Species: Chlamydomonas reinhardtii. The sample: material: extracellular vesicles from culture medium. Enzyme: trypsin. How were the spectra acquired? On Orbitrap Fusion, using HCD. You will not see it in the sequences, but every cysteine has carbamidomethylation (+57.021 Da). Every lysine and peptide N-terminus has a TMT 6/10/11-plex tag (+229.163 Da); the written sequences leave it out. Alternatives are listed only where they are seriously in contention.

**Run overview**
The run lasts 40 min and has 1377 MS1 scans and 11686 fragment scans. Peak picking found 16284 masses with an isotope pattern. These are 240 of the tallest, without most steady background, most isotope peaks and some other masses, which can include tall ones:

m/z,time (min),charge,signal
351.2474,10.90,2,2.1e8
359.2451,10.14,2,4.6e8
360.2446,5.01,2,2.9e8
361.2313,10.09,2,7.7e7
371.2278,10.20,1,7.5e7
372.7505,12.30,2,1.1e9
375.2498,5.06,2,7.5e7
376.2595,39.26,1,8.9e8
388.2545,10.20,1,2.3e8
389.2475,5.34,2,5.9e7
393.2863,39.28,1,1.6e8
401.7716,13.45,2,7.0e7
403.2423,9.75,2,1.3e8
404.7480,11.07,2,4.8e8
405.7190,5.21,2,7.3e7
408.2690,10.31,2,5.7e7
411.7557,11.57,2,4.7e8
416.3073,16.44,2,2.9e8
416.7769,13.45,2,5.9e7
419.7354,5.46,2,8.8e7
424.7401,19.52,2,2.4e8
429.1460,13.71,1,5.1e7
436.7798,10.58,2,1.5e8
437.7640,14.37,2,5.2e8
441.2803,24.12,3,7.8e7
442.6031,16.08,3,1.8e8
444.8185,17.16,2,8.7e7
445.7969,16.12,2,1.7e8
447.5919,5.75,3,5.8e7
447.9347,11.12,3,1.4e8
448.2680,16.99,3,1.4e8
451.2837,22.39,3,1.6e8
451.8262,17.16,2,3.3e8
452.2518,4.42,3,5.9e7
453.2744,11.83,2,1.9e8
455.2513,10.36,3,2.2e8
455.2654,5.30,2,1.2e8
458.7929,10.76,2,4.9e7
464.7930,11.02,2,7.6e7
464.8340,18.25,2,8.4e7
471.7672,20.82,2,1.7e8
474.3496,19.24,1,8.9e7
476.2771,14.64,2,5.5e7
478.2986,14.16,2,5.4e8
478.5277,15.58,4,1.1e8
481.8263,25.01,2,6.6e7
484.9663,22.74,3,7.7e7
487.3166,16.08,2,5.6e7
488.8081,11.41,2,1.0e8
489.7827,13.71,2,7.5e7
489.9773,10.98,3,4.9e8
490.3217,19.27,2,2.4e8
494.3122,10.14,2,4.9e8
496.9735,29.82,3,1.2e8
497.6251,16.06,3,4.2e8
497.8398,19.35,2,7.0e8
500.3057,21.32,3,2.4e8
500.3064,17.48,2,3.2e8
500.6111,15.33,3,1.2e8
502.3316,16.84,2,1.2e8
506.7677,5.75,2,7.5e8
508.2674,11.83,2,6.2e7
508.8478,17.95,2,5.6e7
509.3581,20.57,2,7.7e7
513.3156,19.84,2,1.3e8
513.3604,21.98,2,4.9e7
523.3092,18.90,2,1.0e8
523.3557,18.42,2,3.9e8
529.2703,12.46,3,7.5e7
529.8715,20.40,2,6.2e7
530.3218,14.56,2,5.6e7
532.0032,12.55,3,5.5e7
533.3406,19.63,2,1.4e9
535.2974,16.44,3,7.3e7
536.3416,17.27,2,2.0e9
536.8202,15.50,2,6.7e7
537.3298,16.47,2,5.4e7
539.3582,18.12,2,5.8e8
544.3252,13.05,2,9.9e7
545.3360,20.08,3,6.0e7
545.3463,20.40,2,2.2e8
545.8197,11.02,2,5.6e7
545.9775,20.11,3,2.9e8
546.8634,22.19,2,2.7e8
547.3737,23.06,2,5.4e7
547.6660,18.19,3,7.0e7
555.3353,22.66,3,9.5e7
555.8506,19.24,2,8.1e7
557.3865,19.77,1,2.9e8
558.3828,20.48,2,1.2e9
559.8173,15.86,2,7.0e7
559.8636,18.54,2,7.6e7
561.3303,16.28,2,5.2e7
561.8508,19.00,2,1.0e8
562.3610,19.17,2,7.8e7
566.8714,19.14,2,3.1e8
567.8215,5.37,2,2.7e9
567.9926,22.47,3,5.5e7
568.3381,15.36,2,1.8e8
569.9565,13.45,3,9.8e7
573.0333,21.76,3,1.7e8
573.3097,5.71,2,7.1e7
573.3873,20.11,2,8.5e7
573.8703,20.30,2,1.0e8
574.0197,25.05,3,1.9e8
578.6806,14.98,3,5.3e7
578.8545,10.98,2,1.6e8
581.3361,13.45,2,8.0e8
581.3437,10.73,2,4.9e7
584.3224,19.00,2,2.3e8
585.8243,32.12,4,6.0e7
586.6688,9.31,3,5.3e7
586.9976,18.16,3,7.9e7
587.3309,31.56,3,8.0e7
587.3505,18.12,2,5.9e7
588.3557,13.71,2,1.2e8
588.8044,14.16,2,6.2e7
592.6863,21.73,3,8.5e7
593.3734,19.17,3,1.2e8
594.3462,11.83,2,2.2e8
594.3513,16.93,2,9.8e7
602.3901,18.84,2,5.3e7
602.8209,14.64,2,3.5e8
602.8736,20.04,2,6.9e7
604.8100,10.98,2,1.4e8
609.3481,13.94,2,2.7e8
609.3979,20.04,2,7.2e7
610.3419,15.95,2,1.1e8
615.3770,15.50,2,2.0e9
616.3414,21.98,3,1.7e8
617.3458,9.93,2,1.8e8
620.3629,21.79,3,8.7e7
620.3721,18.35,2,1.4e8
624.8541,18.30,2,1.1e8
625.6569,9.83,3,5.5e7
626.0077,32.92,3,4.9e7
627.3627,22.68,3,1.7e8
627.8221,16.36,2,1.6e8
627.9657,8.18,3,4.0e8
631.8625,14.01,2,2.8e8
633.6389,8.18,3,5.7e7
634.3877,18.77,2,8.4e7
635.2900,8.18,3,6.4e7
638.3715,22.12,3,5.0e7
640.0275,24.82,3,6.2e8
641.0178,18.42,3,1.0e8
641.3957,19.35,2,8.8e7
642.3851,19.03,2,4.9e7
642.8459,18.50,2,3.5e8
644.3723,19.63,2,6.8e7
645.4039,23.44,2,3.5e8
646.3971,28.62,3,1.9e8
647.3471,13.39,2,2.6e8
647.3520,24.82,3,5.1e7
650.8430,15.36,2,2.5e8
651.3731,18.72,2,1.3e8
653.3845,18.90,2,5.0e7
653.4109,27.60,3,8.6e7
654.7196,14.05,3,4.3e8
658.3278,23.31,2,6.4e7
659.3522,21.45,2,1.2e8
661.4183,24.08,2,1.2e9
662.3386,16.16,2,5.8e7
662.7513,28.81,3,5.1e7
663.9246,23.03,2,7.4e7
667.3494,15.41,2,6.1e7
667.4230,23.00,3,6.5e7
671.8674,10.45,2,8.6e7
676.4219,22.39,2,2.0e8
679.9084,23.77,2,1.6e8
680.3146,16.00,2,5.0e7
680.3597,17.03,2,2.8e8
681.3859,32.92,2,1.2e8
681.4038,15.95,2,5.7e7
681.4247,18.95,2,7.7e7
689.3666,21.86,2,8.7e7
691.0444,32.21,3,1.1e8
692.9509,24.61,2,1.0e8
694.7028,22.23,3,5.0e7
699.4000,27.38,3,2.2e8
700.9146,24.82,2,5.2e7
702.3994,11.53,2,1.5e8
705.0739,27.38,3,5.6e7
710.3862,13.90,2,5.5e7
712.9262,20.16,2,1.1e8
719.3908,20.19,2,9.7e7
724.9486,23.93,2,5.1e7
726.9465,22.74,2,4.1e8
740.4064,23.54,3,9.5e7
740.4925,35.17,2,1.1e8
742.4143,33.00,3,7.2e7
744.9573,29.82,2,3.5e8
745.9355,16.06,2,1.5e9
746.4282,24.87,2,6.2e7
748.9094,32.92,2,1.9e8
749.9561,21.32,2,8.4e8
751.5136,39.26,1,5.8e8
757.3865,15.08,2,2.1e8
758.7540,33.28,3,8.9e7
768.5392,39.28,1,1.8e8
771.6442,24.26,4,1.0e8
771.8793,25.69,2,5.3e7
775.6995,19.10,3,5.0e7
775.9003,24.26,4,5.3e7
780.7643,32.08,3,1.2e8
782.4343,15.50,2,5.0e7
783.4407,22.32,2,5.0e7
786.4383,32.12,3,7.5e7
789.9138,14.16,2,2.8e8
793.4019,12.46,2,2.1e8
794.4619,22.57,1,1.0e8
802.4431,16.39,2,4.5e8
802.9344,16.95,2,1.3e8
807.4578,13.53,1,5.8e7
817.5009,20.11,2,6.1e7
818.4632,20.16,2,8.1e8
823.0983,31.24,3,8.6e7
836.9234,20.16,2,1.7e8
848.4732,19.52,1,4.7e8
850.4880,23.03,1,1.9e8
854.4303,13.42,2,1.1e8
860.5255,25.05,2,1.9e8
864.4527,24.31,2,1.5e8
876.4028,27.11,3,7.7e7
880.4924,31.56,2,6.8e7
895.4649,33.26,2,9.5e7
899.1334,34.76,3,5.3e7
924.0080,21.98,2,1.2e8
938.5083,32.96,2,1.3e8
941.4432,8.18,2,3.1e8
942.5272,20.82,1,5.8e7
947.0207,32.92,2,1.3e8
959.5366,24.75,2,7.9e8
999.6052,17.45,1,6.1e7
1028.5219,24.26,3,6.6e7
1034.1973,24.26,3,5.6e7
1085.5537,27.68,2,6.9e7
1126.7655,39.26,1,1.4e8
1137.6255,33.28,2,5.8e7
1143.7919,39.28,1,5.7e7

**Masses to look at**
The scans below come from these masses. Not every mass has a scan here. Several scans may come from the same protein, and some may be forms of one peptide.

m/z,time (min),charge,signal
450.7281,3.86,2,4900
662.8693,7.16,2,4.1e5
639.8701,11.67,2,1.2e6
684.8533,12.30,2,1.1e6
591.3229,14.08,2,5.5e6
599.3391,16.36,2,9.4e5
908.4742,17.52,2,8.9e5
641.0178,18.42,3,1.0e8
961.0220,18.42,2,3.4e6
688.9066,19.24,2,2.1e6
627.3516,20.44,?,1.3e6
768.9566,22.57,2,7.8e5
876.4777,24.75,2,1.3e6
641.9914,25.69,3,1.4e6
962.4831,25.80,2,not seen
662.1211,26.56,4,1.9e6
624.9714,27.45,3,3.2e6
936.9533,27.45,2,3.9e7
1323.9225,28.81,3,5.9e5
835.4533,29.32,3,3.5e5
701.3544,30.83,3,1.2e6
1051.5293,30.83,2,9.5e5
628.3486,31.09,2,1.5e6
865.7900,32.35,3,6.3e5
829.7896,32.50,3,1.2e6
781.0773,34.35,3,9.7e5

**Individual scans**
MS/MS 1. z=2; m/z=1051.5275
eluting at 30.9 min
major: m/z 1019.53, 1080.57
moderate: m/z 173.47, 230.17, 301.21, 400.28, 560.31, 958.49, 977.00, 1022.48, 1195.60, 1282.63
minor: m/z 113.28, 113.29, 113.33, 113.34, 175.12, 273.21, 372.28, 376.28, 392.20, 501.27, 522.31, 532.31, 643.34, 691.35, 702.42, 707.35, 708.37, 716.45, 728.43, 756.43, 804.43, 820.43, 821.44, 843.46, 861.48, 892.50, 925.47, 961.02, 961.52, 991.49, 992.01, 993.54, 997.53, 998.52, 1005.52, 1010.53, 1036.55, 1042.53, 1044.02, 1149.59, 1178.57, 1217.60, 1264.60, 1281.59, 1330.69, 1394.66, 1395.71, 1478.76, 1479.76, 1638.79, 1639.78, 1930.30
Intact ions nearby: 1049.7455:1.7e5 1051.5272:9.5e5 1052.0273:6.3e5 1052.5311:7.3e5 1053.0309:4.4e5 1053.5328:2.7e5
Likeliest peptide: AVCM[Oxidation]ISN[Deamidated]STAIGEIFSR (very strong, 99%)
What each peak is:
m/z 175.12: y1
m/z 230.17: intact tag
m/z 273.21: a1
m/z 301.21: b1
m/z 372.28: a2
m/z 392.20: y3-NH3
m/z 400.28: b2
m/z 522.31: y4
m/z 532.31: a3
m/z 560.31: b3
m/z 643.34: b4-CH4SO
m/z 691.35: y6-NH3
m/z 707.35: b4
m/z 708.37: y6
m/z 756.43: b5-CH4SO
m/z 804.43: y7-NH3
m/z 820.43: b5
m/z 821.44: y7
m/z 843.46: b6-CH4SO
m/z 892.50: y8
m/z 958.49: b7-CH4SO
m/z 993.54: y9
m/z 1019.53: precursor-CH4SO^2
m/z 1022.48: b7
m/z 1042.53: precursor-H2O^2
m/z 1080.57: y10
m/z 1178.57: y11-NH3
m/z 1195.60: y11
m/z 1217.60: b10-CH4SO
m/z 1264.60: y12-H2O
m/z 1281.59: b10
m/z 1282.63: y12
m/z 1330.69: b11-CH4SO
m/z 1394.66: b11
m/z 1395.71: y13
m/z 1478.76: y14-CH4SO
m/z 1479.76: y14-CH4SO+i

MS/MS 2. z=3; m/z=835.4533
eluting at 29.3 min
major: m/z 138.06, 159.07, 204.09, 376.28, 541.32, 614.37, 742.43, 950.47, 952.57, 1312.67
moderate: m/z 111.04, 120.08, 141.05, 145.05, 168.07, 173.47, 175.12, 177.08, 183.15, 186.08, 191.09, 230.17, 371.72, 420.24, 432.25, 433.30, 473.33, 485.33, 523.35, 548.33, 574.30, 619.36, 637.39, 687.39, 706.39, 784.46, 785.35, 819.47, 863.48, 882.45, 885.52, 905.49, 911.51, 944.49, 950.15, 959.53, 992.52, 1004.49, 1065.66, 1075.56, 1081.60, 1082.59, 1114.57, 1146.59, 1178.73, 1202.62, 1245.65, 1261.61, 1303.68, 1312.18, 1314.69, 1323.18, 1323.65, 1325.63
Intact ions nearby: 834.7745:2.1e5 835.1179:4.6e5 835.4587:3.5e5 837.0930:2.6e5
Likeliest peptide: ALAEQPILLGEM[Oxidation]SYQPTAAVR picked at isotope +1 (strong, 95%)
What each peak is:
m/z 175.12: y1
m/z 230.17: intact tag
m/z 371.72: y7^2
m/z 485.33: b3
m/z 614.37: b4
m/z 742.43: b5
m/z 905.49: y8
m/z 952.57: b7
m/z 992.52: y9
m/z 1065.66: b8
m/z 1075.56: y10-CH4SO
m/z 1178.73: b9
m/z 1261.61: y12-CH4SO
m/z 1325.63: y12

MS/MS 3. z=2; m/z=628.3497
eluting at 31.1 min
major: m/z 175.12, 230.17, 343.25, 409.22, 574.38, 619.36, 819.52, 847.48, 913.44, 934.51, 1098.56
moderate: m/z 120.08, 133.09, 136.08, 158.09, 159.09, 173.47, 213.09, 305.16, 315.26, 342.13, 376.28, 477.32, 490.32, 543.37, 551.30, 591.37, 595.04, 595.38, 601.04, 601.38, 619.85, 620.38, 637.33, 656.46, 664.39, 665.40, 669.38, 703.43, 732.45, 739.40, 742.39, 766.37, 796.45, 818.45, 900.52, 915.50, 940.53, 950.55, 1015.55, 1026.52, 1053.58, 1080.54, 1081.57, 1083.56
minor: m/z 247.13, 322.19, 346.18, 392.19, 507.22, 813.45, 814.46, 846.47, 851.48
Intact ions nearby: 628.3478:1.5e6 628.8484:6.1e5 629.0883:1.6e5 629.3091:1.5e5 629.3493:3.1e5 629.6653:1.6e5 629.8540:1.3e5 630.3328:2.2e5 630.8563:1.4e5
Likeliest peptide: IFELDSFR (very strong, 99%)
What each peak is:
m/z 120.08: imm. F
m/z 158.09: y1-NH3
m/z 175.12: y1
m/z 230.17: intact tag
m/z 305.16: y2-NH3
m/z 315.26: a1
m/z 322.19: y2
m/z 343.25: b1
m/z 392.19: y3-NH3
m/z 409.22: y3
m/z 490.32: b2
m/z 507.22: y4-NH3
m/z 591.37: a3
m/z 619.36: b3
m/z 637.33: y5
m/z 732.45: b4
m/z 766.37: y6
m/z 847.48: b5
m/z 913.44: y7
m/z 934.51: b6
m/z 1053.58: a7
m/z 1081.57: b7

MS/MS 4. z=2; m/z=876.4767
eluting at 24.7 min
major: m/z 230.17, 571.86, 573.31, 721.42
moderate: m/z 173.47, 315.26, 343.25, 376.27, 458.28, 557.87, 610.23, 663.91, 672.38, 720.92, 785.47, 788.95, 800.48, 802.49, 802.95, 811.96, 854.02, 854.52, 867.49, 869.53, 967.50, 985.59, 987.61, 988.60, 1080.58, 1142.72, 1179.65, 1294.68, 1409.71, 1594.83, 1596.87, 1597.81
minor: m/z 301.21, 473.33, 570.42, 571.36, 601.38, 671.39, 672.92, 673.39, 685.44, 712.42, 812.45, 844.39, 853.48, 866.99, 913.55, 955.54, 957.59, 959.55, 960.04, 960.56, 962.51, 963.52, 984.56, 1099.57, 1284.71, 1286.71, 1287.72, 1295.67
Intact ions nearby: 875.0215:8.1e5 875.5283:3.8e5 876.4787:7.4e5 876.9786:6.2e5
Likeliest peptide: IDDVIKPSDYE (very strong, 99%)
What each peak is:
m/z 230.17: intact tag
m/z 315.26: a1
m/z 343.25: b1
m/z 458.28: b2
m/z 570.42: internal VIK
m/z 571.86: b6^2
m/z 573.31: b3
m/z 610.23: y5
m/z 663.91: b8^2
m/z 672.38: b4
m/z 712.42: b9-H2O^2
m/z 721.42: b9^2
m/z 785.47: b5
m/z 802.95: b10^2
m/z 867.49: precursor-H2O^2
m/z 967.50: y6
m/z 1080.58: y7
m/z 1142.72: b6
m/z 1179.65: y8
m/z 1294.68: y9
m/z 1409.71: y10

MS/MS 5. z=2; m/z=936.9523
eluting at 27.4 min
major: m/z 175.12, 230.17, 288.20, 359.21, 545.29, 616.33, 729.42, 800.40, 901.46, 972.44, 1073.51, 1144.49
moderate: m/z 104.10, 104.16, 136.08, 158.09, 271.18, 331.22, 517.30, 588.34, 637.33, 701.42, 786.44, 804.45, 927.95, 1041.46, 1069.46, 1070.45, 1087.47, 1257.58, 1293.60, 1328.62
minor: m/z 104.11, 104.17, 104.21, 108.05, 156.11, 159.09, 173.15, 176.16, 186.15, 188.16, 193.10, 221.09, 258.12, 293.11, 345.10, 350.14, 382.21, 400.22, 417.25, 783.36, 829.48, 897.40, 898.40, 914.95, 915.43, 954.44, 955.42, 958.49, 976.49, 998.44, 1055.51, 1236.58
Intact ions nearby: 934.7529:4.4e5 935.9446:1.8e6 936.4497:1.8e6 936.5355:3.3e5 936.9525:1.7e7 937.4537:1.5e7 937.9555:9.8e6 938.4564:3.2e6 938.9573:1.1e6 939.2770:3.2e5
Likeliest peptide: EWALGN[Deamidated]GDYGYELR (very strong, 99%)
What each peak is:
m/z 136.08: imm. Y
m/z 158.09: y1-NH3
m/z 159.09: imm. W
m/z 175.12: y1
m/z 193.10: internal YG-CO
m/z 221.09: internal YG
m/z 230.17: intact tag
m/z 258.12: internal WA
m/z 271.18: y2-NH3
m/z 288.20: y2
m/z 293.11: internal YE
m/z 331.22: a1
m/z 345.10: internal GN[Deamidated]GD
m/z 350.14: internal GYE
m/z 359.21: b1
m/z 400.22: y3-NH3
m/z 417.25: y3
m/z 517.30: a2
m/z 545.29: b2
m/z 588.34: a3
m/z 616.33: b3
m/z 637.33: y5
m/z 701.42: a4
m/z 729.42: b4
m/z 783.36: y6-NH3
m/z 786.44: b5
m/z 800.40: y6
m/z 898.40: y7-NH3
m/z 901.46: b6
m/z 915.43: y7
m/z 927.95: precursor-H2O^2
m/z 954.44: y8-H2O
m/z 955.42: y8-NH3
m/z 958.49: b7
m/z 972.44: y8
m/z 1055.51: b8-H2O
m/z 1069.46: y9-H2O
m/z 1070.45: y9-NH3
m/z 1073.51: b8
m/z 1087.47: y9
m/z 1144.49: y10
m/z 1236.58: b9
m/z 1257.58: y11
m/z 1293.60: b10
m/z 1328.62: y12

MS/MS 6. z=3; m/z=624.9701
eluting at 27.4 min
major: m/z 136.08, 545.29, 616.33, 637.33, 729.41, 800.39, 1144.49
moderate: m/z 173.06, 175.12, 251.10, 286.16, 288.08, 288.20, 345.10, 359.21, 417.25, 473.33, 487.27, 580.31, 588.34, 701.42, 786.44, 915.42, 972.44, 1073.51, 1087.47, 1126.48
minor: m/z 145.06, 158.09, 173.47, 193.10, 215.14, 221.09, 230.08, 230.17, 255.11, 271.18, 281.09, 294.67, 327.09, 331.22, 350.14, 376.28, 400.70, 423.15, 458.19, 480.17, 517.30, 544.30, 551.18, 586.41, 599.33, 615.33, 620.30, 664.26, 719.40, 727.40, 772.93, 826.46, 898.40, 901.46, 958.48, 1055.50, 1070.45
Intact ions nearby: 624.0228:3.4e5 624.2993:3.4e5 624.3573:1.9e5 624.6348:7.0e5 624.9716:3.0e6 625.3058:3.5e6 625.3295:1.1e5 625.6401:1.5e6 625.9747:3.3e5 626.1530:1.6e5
Same neutral mass as scan 5, at another charge and at about the same time. The peaks in common include that scan's y2, y3, y5, y6, y7, y8, y9 and y10.
Likeliest peptide: EWALGN[Deamidated]GDYGYELR (very strong, 99%)
What each peak is:
m/z 136.08: imm. Y
m/z 145.06: internal GN[Deamidated]-CO
m/z 158.09: y1-NH3
m/z 173.06: internal GN[Deamidated]
m/z 175.12: y1
m/z 193.10: internal YG-CO
m/z 221.09: internal YG
m/z 230.08: internal GN[Deamidated]G
m/z 230.17: intact tag
m/z 271.18: y2-NH3
m/z 288.08: internal N[Deamidated]GD
m/z 288.20: y2
m/z 331.22: a1
m/z 345.10: internal GN[Deamidated]GD
m/z 350.14: internal GYE
m/z 359.21: b1
m/z 400.70: y6^2
m/z 417.25: y3
m/z 517.30: a2
m/z 545.29: b2
m/z 580.31: y4
m/z 588.34: a3
m/z 616.33: b3
m/z 620.30: y5-NH3
m/z 637.33: y5
m/z 701.42: a4
m/z 729.41: b4
m/z 786.44: b5
m/z 800.39: y6
m/z 898.40: y7-NH3
m/z 901.46: b6
m/z 915.42: y7
m/z 958.48: b7
m/z 972.44: y8
m/z 1055.50: b8-H2O
m/z 1070.45: y9-NH3
m/z 1073.51: b8
m/z 1087.47: y9
m/z 1126.48: y10-H2O
m/z 1144.49: y10

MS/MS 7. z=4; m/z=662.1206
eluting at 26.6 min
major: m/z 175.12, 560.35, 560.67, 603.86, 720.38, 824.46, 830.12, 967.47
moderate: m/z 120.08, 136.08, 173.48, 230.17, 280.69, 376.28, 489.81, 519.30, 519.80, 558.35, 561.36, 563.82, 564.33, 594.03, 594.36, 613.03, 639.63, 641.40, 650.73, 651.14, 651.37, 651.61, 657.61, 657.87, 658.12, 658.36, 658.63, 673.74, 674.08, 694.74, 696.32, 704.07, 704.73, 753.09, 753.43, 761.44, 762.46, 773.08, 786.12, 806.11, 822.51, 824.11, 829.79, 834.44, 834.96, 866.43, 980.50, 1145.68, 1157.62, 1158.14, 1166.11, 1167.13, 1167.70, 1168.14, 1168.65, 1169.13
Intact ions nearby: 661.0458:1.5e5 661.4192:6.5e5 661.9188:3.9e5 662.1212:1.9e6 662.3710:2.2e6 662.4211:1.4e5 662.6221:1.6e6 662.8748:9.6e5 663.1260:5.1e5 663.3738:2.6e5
Likeliest peptide: VKYELDKDTGLCFVDR (very strong, 99%)
What each peak is:
m/z 120.08: imm. F
m/z 136.08: imm. Y
m/z 175.12: y1
m/z 230.17: intact tag
m/z 489.81: b4^2
m/z 603.86: b6^2
m/z 613.03: b10^3
m/z 650.73: b11^3
m/z 657.61: precursor-H2O^4
m/z 657.87: precursor-NH3^4
m/z 658.12: precursor-NH3^4+i
m/z 696.32: y5
m/z 704.07: b12^3
m/z 720.38: y10^2
m/z 753.09: b13^3
m/z 753.43: b13^3+i
m/z 773.08: y15^3
m/z 786.12: b14^3
m/z 824.46: b15^3
m/z 834.44: y12^2
m/z 866.43: y7
m/z 967.47: y8
m/z 980.50: y14^2

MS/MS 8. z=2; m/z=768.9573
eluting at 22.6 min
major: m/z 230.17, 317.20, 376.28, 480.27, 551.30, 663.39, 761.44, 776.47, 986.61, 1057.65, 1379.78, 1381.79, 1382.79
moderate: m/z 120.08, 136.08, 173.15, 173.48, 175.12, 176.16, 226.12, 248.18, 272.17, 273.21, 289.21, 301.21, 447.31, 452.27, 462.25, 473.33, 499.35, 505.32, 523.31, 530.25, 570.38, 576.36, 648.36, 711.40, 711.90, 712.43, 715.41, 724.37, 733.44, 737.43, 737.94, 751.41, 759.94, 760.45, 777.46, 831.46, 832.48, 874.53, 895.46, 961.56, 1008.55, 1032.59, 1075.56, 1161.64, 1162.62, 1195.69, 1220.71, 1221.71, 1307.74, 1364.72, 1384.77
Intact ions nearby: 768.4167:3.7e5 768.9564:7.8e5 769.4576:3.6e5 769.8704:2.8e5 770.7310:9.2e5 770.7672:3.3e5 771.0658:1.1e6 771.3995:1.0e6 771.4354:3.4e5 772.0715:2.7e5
Likeliest peptide: SYAPIISAEK (very strong, 99%)
What each peak is:
m/z 136.08: imm. Y
m/z 230.17: intact tag
m/z 289.21: a1
m/z 317.20: b1
m/z 376.28: y1
m/z 452.27: a2
m/z 462.25: b2-H2O
m/z 480.27: b2
m/z 505.32: y2
m/z 523.31: a3
m/z 551.30: b3
m/z 576.36: y3
m/z 648.36: b4
m/z 663.39: y4
m/z 733.44: a5
m/z 760.45: precursor-NH3^2
m/z 761.44: b5
m/z 776.47: y5
m/z 874.53: b6
m/z 961.56: b7
m/z 986.61: y7
m/z 1032.59: b8
m/z 1057.65: y8
m/z 1161.64: b9
m/z 1220.71: y9
m/z 1221.71: y9+i

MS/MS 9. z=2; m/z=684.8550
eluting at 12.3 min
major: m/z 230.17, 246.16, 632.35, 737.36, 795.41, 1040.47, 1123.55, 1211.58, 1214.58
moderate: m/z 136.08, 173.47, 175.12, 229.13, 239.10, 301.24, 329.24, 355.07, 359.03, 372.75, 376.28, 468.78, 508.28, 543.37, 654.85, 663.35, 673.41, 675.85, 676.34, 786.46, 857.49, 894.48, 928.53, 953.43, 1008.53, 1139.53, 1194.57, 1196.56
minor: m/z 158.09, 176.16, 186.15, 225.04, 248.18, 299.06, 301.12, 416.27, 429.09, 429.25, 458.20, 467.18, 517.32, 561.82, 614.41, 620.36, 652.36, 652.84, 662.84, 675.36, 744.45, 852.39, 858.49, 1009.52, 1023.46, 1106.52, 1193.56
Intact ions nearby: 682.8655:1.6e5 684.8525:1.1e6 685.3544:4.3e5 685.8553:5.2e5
Likeliest peptide: VSTDYVNDAR (very strong, 99%)
What each peak is:
m/z 136.08: imm. Y
m/z 158.09: y1-NH3
m/z 175.12: y1
m/z 229.13: y2-NH3
m/z 230.17: intact tag
m/z 246.16: y2
m/z 301.12: internal NDA
m/z 301.24: a1
m/z 329.24: b1
m/z 416.27: b2
m/z 458.20: y4-NH3
m/z 467.18: internal STDY
m/z 517.32: b3
m/z 632.35: b4
m/z 675.85: precursor-H2O^2
m/z 676.34: precursor-NH3^2
m/z 737.36: y6
m/z 795.41: b5
m/z 852.39: y7
m/z 894.48: b6
m/z 953.43: y8
m/z 1040.47: y9
m/z 1106.52: b8-NH3
m/z 1123.55: b8

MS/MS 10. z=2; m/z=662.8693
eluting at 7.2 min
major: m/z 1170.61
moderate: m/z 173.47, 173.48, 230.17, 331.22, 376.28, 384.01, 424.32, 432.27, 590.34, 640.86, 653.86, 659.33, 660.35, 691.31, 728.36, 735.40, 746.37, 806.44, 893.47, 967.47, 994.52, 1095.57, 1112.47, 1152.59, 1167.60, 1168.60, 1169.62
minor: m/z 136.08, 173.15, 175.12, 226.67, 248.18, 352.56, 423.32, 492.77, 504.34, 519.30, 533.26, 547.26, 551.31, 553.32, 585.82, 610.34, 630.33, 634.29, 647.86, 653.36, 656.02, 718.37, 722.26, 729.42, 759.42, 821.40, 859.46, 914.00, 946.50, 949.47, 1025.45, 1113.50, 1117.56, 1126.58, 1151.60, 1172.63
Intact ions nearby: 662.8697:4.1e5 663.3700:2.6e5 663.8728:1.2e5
Likeliest peptide: TTSAACQK (very strong, 98%)
What each peak is:
m/z 230.17: intact tag
m/z 331.22: b1
m/z 376.28: y1
m/z 432.27: b2
m/z 504.34: y2
m/z 519.30: b3
m/z 590.34: b4
m/z 653.86: precursor-H2O^2
m/z 718.37: y4-NH3
m/z 735.40: y4
m/z 806.44: y5
m/z 821.40: b6
m/z 893.47: y6
m/z 949.47: b7
m/z 994.52: y7

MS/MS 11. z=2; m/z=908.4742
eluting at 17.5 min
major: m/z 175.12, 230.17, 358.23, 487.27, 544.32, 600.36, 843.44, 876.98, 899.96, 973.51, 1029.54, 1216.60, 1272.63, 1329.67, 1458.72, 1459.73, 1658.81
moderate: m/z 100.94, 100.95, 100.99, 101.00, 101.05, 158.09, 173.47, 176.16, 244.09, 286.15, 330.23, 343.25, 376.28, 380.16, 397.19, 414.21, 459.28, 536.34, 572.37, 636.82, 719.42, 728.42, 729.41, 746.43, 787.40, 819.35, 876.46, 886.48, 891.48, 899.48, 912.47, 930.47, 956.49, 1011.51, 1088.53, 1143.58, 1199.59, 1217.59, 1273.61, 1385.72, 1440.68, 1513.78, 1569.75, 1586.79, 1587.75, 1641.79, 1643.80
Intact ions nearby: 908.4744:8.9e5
Likeliest peptide: QEIQDSVNELQQR (very strong, 99%)
What each peak is:
m/z 158.09: y1-NH3
m/z 175.12: y1
m/z 230.17: intact tag
m/z 244.09: internal QD
m/z 286.15: y2-NH3
m/z 330.23: a1
m/z 358.23: b1
m/z 414.21: y3-NH3
m/z 459.28: a2
m/z 487.27: b2
m/z 544.32: y4
m/z 572.37: a3
m/z 600.36: b3
m/z 728.42: b4
m/z 787.40: y6
m/z 843.44: b5
m/z 886.48: y7
m/z 899.48: precursor-H2O^2
m/z 899.96: precursor-NH3^2
m/z 912.47: b6-H2O
m/z 930.47: b6
m/z 956.49: y8-NH3
m/z 973.51: y8
m/z 1029.54: b7
m/z 1088.53: y9
m/z 1143.58: b8
m/z 1216.60: y10
m/z 1272.63: b9
m/z 1329.67: y11
m/z 1385.72: b10
m/z 1458.72: y12
m/z 1459.73: y12+i
m/z 1513.78: b11

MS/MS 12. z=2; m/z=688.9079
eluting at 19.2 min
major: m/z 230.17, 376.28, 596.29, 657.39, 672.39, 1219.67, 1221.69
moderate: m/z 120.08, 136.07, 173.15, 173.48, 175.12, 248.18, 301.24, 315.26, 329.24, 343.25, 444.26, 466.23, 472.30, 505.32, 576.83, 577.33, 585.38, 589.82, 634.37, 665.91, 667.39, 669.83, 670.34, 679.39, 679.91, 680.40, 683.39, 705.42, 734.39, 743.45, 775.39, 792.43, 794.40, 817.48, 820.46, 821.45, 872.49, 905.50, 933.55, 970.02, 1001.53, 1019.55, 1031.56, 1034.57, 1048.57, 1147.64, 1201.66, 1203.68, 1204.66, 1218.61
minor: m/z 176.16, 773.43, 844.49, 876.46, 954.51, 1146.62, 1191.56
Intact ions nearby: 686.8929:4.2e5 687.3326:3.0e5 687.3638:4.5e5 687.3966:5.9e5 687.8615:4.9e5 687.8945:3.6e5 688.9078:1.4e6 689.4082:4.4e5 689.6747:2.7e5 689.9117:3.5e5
Likeliest peptide: VDIDTVEK (strong, 95%)
What each peak is:
m/z 230.17: intact tag
m/z 301.24: a1
m/z 329.24: b1
m/z 376.28: y1
m/z 444.26: b2
m/z 505.32: y2
m/z 672.39: b4
m/z 679.91: precursor-H2O^2
m/z 680.40: precursor-NH3^2
m/z 705.42: y4
m/z 773.43: b5
m/z 820.46: y5
m/z 844.49: a6
m/z 872.49: b6
m/z 933.55: y6
m/z 1001.53: b7
m/z 1031.56: y7-NH3
m/z 1048.57: y7

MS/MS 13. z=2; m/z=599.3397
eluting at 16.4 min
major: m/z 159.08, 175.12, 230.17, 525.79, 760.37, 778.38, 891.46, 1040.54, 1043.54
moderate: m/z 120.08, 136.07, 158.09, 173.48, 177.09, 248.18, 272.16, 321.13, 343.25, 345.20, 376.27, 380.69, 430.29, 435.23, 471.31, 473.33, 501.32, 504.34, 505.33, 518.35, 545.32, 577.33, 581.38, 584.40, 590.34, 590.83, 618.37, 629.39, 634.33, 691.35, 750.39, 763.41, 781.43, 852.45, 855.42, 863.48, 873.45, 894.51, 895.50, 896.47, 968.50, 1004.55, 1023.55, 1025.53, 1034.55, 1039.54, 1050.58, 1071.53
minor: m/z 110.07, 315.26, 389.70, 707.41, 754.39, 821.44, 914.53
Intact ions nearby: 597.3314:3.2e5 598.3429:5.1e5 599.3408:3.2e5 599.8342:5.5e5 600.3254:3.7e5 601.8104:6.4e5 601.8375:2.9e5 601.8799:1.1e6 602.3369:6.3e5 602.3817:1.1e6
Likeliest peptide: LTSSYLER (strong, 85%)
What each peak is:
m/z 136.07: imm. Y
m/z 158.09: y1-NH3
m/z 175.12: y1
m/z 230.17: intact tag
m/z 315.26: a1
m/z 343.25: b1
m/z 590.83: precursor-NH3^2
m/z 618.37: b4
m/z 763.41: b5-H2O
m/z 781.43: b5
m/z 855.42: y7
m/z 894.51: b6
m/z 1023.55: b7

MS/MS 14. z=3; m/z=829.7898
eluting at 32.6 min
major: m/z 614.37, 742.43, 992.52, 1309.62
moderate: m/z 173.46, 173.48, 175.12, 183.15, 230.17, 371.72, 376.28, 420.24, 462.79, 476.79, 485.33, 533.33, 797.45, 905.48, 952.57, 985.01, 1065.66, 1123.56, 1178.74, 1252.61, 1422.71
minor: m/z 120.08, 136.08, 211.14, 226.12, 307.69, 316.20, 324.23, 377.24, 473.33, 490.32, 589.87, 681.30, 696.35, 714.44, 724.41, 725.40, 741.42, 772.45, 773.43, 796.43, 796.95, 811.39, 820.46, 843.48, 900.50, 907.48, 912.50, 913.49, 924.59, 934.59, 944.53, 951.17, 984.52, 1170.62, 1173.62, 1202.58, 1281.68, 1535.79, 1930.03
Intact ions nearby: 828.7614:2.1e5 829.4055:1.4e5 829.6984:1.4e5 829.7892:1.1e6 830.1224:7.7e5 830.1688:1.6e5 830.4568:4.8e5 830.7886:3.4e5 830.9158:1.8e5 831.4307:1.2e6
Likeliest peptide: ALAEQPILLGEMSYQPTAAVR (very strong, 99%)
What each peak is:
m/z 136.08: imm. Y
m/z 175.12: y1
m/z 183.15: internal PI-CO
m/z 211.14: internal PI
m/z 226.12: internal QP
m/z 230.17: intact tag
m/z 307.69: y6^2
m/z 324.23: internal PIL
m/z 371.72: y7^2
m/z 485.33: b3
m/z 614.37: b4
m/z 724.41: b5-H2O
m/z 725.40: b5-NH3
m/z 742.43: b5
m/z 905.48: y8
m/z 952.57: b7
m/z 992.52: y9
m/z 1065.66: b8
m/z 1123.56: y10
m/z 1178.74: b9
m/z 1252.61: y11
m/z 1309.62: y12
m/z 1422.71: y13
m/z 1535.79: y14

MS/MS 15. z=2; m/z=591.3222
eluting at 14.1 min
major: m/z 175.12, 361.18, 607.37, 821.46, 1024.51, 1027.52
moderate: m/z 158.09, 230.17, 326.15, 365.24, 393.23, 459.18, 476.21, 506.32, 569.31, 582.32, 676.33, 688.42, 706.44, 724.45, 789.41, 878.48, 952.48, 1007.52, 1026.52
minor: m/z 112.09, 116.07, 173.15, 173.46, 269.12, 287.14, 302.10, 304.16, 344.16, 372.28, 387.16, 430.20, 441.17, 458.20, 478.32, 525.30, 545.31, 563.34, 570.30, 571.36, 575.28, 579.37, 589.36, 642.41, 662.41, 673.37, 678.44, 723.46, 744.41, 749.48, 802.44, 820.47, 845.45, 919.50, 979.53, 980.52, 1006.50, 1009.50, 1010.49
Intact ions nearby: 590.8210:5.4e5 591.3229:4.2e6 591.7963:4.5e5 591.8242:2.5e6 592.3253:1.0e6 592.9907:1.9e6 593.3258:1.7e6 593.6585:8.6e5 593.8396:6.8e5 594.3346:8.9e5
Likeliest peptide: YITVN[Deamidated]GER (very strong, 99%)
What each peak is:
m/z 112.09: imm. R-NH3
m/z 158.09: y1-NH3
m/z 175.12: y1
m/z 230.17: intact tag
m/z 287.14: y2-NH3
m/z 302.10: internal N[Deamidated]GE
m/z 304.16: y2
m/z 344.16: y3-NH3
m/z 361.18: y3
m/z 365.24: a1
m/z 393.23: b1
m/z 458.20: y4-H2O
m/z 459.18: y4-NH3
m/z 476.21: y4
m/z 478.32: a2
m/z 506.32: b2
m/z 575.28: y5
m/z 579.37: a3
m/z 582.32: precursor-H2O^2
m/z 589.36: b3-H2O
m/z 607.37: b3
m/z 676.33: y6
m/z 678.44: a4
m/z 688.42: b4-H2O
m/z 706.44: b4
m/z 789.41: y7
m/z 821.46: b5
m/z 878.48: b6
m/z 979.53: a7
m/z 1007.52: b7

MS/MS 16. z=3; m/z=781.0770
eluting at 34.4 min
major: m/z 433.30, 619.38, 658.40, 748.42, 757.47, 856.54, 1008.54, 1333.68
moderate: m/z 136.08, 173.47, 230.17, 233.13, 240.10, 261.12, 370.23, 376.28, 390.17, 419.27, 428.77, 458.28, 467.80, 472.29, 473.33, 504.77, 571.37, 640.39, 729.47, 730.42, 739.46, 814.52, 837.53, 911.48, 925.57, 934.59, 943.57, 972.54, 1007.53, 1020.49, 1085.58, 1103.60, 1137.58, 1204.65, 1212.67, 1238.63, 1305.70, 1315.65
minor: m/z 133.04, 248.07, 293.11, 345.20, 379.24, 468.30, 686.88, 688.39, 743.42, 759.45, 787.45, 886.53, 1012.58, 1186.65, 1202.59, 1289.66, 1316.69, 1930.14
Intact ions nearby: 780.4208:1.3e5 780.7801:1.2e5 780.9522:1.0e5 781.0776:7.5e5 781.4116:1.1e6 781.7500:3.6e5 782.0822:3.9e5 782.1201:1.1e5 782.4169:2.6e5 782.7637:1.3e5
Likeliest peptide: DLLSVVSCTEPYEWGK (very strong, 99%)
What each peak is:
m/z 133.04: imm. C(cam)
m/z 136.08: imm. Y
m/z 230.17: intact tag
m/z 233.13: internal PY-CO
m/z 248.07: internal SC
m/z 261.12: internal PY
m/z 293.11: internal YE
m/z 345.20: b1
m/z 376.28: y1
m/z 390.17: internal EPY
m/z 433.30: y2
m/z 458.28: b2
m/z 504.77: y6^2
m/z 571.37: b3
m/z 619.38: y3
m/z 640.39: b4-H2O
m/z 658.40: b4
m/z 729.47: a5
m/z 730.42: y4-H2O
m/z 739.46: b5-H2O
m/z 748.42: y4
m/z 757.47: b5
m/z 856.54: b6
m/z 911.48: y5
m/z 925.57: b7-H2O
m/z 943.57: b7
m/z 1008.54: y6
m/z 1085.58: b8-H2O
m/z 1103.60: b8
m/z 1137.58: y7
m/z 1204.65: b9
m/z 1238.63: y8
m/z 1305.70: a10
m/z 1333.68: b10
Likely also present: TAGTQVVLEPEQVVLAGFPR, 3+, precursor 780.78. Ions: b5 688.39, y7 759.45, b6 787.45, y11 1212.67

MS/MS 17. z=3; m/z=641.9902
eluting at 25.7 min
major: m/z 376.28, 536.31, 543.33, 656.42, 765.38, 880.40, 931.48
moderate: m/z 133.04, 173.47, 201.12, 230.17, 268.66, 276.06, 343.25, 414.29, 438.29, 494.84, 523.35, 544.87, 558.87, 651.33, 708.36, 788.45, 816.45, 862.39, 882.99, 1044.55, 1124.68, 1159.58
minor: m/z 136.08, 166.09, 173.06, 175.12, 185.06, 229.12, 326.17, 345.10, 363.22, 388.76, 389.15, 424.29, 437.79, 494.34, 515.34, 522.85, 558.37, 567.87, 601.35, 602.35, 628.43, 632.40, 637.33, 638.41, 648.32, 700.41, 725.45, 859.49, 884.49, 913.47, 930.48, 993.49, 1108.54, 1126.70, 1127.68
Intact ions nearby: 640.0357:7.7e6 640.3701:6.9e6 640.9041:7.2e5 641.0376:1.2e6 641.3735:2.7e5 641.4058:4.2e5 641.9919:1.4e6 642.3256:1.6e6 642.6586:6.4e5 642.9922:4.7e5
Likeliest peptide: LAELCDIDGGN[Deamidated]CK (very strong, 99%)
What each peak is:
m/z 133.04: imm. C(cam)
m/z 173.06: internal DG
m/z 201.12: internal DI-CO
m/z 229.12: internal DI
m/z 230.17: intact tag
m/z 268.66: y2^2
m/z 276.06: internal CD
m/z 326.17: y3^2
m/z 343.25: b1
m/z 345.10: internal DGGN[Deamidated]
m/z 376.28: y1
m/z 389.15: internal LCD
m/z 414.29: b2
m/z 515.34: a3
m/z 536.31: y2
m/z 543.33: b3
m/z 628.43: a4
m/z 638.41: b4-H2O
m/z 651.33: y3
m/z 656.42: b4
m/z 708.36: y4
m/z 765.38: y5
m/z 788.45: a5
m/z 816.45: b5
m/z 862.39: y6-H2O
m/z 880.40: y6
m/z 913.47: b6-H2O
m/z 931.48: b6
m/z 993.49: y7
m/z 1044.55: b7
m/z 1159.58: b8

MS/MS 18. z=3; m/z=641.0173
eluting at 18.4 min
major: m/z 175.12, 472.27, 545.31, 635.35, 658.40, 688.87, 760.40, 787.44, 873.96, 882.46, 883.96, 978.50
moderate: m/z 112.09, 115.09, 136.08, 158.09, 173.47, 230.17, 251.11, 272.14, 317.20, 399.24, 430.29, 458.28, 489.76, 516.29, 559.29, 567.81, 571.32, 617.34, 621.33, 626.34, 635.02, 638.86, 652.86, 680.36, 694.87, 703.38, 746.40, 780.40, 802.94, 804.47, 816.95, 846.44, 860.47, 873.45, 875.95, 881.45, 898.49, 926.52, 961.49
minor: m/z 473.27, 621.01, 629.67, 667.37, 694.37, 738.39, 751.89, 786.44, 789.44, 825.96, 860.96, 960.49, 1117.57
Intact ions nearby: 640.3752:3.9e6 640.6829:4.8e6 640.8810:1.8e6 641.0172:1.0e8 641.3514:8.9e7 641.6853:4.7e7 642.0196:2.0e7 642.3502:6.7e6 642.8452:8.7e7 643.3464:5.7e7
Likeliest peptide: SLDIERPTYTNLNR (very strong, 99%)
What each peak is:
m/z 112.09: imm. R-NH3
m/z 136.08: imm. Y
m/z 158.09: y1-NH3
m/z 175.12: y1
m/z 230.17: intact tag
m/z 272.14: y2-NH3
m/z 317.20: b1
m/z 399.24: internal IER
m/z 430.29: b2
m/z 472.27: b6^2
m/z 489.76: y8^2
m/z 516.29: y4
m/z 545.31: b3
m/z 559.29: y9-NH3^2
m/z 567.81: y9^2
m/z 571.32: b8^2
m/z 617.34: y5
m/z 635.02: precursor-H2O^3
m/z 635.35: precursor-NH3^3
m/z 652.86: b9^2
m/z 658.40: b4
m/z 680.36: y11-NH3^2
m/z 688.87: y11^2
m/z 694.87: b10-NH3^2
m/z 703.38: b10^2
m/z 751.89: b11-NH3^2
m/z 760.40: b11^2
m/z 780.40: y6
m/z 787.44: b5
m/z 816.95: b12^2
m/z 873.96: b13^2
m/z 881.45: y7
m/z 926.52: b6-NH3
m/z 960.49: y8-H2O
m/z 978.50: y8

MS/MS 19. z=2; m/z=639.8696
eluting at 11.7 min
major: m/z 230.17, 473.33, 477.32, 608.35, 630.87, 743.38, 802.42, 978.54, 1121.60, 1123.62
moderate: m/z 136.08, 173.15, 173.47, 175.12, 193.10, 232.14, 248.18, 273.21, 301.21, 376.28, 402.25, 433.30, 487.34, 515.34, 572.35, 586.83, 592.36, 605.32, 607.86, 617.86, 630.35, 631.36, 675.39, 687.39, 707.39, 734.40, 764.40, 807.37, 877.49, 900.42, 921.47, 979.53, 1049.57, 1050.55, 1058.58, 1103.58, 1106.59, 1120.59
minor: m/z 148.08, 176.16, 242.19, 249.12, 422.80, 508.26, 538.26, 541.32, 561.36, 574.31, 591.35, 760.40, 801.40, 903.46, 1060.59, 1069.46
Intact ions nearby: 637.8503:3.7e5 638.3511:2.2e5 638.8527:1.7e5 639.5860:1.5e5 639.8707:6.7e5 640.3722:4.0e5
Likeliest peptide: ATLGDDTK (very strong, 99%)
What each peak is:
m/z 230.17: intact tag
m/z 273.21: a1
m/z 301.21: b1
m/z 376.28: y1
m/z 402.25: b2
m/z 477.32: y2
m/z 487.34: a3
m/z 515.34: b3
m/z 592.36: y3
m/z 630.87: precursor-H2O^2
m/z 631.36: precursor-NH3^2
m/z 687.39: b5
m/z 707.39: y4
m/z 764.40: y5
m/z 802.42: b6
m/z 877.49: y6
m/z 903.46: b7
m/z 978.54: y7

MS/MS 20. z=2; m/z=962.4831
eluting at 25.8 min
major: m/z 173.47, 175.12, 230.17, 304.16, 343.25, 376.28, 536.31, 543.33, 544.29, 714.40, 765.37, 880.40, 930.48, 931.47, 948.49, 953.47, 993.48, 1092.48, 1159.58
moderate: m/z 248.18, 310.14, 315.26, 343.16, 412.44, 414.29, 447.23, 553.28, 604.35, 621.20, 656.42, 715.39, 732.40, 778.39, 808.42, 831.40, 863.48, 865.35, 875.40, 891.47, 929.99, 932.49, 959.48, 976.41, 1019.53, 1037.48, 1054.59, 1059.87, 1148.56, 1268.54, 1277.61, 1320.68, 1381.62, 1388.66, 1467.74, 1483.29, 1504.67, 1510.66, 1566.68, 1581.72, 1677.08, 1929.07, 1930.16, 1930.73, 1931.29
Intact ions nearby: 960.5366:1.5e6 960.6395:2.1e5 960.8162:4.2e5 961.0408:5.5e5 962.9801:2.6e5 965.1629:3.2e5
Same neutral mass as scan 17, in a different charge state and at about the same time. The peaks in common include scan 17's b4, b6, b8, y1, y2, y5, y6 and y7.
Likeliest peptide: LAELCDIDGGN[Deamidated]CK (very strong, 98%)
What each peak is:
m/z 230.17: intact tag
m/z 315.26: a1
m/z 343.16: internal IDGG
m/z 343.25: b1
m/z 376.28: y1
m/z 414.29: b2
m/z 536.31: y2
m/z 543.33: b3
m/z 656.42: b4
m/z 765.37: y5
m/z 880.40: y6
m/z 931.47: b6
m/z 953.47: precursor-H2O^2
m/z 993.48: y7
m/z 1159.58: b8
m/z 1268.54: y9
m/z 1381.62: y10
m/z 1388.66: b11
m/z 1510.66: y11
m/z 1581.72: y12

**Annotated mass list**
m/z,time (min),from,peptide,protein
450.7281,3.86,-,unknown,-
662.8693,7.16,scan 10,TTSAACQK,Pherophorin domain-containing protein (A0A2K3DB82)
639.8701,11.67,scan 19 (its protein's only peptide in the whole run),ATLGDDTK,PB1 domain-containing protein (A0A2K3D9U2) (rests on one peptide)
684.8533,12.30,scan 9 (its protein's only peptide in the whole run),VSTDYVNDAR,glyceraldehyde-3-phosphate dehydrogenase (NADP(+)) (phosphorylating) (A8JFT3) (rests on one peptide)
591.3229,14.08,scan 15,YITVN[Deamidated]GER,Pherophorin domain-containing protein (A0A2K3DB82)
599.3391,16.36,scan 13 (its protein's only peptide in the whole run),LTSSYLER,Signal peptidase complex subunit 2 (A0A2K3D4B9) (rests on one peptide)
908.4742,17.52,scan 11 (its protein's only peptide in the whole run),QEIQDSVNELQQR,Syntaxin 6 (Q8S4W5) (rests on one peptide)
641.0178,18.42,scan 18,SLDIERPTYTNLNR,TUBA1 (or a close relative)
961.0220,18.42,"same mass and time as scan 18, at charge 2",SLDIERPTYTNLNR,TUBA1 (or a close relative)
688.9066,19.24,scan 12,VDIDTVEK,T-complex protein 1 subunit epsilon (A8J7J2)
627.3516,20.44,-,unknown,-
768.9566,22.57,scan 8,SYAPIISAEK,TUBA1 (or a close relative)
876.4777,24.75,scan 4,IDDVIKPSDYE,T-complex protein 1 subunit epsilon (A8J7J2)
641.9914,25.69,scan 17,LAELCDIDGGN[Deamidated]CK,Pherophorin domain-containing protein (A0A2K3DB82)
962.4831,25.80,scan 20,LAELCDIDGGN[Deamidated]CK,Pherophorin domain-containing protein (A0A2K3DB82)
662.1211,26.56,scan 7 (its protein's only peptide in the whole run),VKYELDKDTGLCFVDR,ppa2 (rests on one peptide)
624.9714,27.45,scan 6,EWALGN[Deamidated]GDYGYELR,Pherophorin domain-containing protein (A0A2K3DB82)
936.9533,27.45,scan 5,EWALGN[Deamidated]GDYGYELR,Pherophorin domain-containing protein (A0A2K3DB82)
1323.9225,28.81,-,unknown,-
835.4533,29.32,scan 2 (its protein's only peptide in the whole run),ALAEQPILLGEM[Oxidation]SYQPTAAVR picked at isotope +1,FAP9 (rests on one peptide)
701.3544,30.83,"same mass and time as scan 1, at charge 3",AVCM[Oxidation]ISN[Deamidated]STAIGEIFSR,TUBA1 (or a close relative)
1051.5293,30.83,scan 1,AVCM[Oxidation]ISN[Deamidated]STAIGEIFSR,TUBA1 (or a close relative)
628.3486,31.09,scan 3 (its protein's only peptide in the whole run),IFELDSFR,U3 small nucleolar RNA-associated protein 15 C-terminal domain-containing protein (A0A2K3DYQ4) (rests on one peptide)
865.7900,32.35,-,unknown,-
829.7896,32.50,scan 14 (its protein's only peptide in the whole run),ALAEQPILLGEMSYQPTAAVR,FAP9 (rests on one peptide)
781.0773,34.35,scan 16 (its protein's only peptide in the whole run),DLLSVVSCTEPYEWGK,Carbamoyl phosphate synthase arginine-specific small chain (A8IMN5) (rests on one peptide)

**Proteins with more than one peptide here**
- Scans 1, 8 and 18: 3 peptides of Tubulin alpha-1 chain (TUBA1, P09204). These scans cover residues 216-229, 271-280 and 374-390 of its 451 residues. Each could also come from a close relative.
- Scans 4 and 12: 2 peptides of T-complex protein 1 subunit epsilon (CHLRE_03g156750v5, A8J7J2). These scans cover residues 262-269 and 526-536 of its 536 residues.
- Scans 5, 6, 10, 15, 17 and 20: 4 peptides of Pherophorin domain-containing protein (CHLRE_10g451752v5, A0A2K3DB82). These scans cover residues 102-109, 131-144, 172-184 and 478-485 of its 553 residues.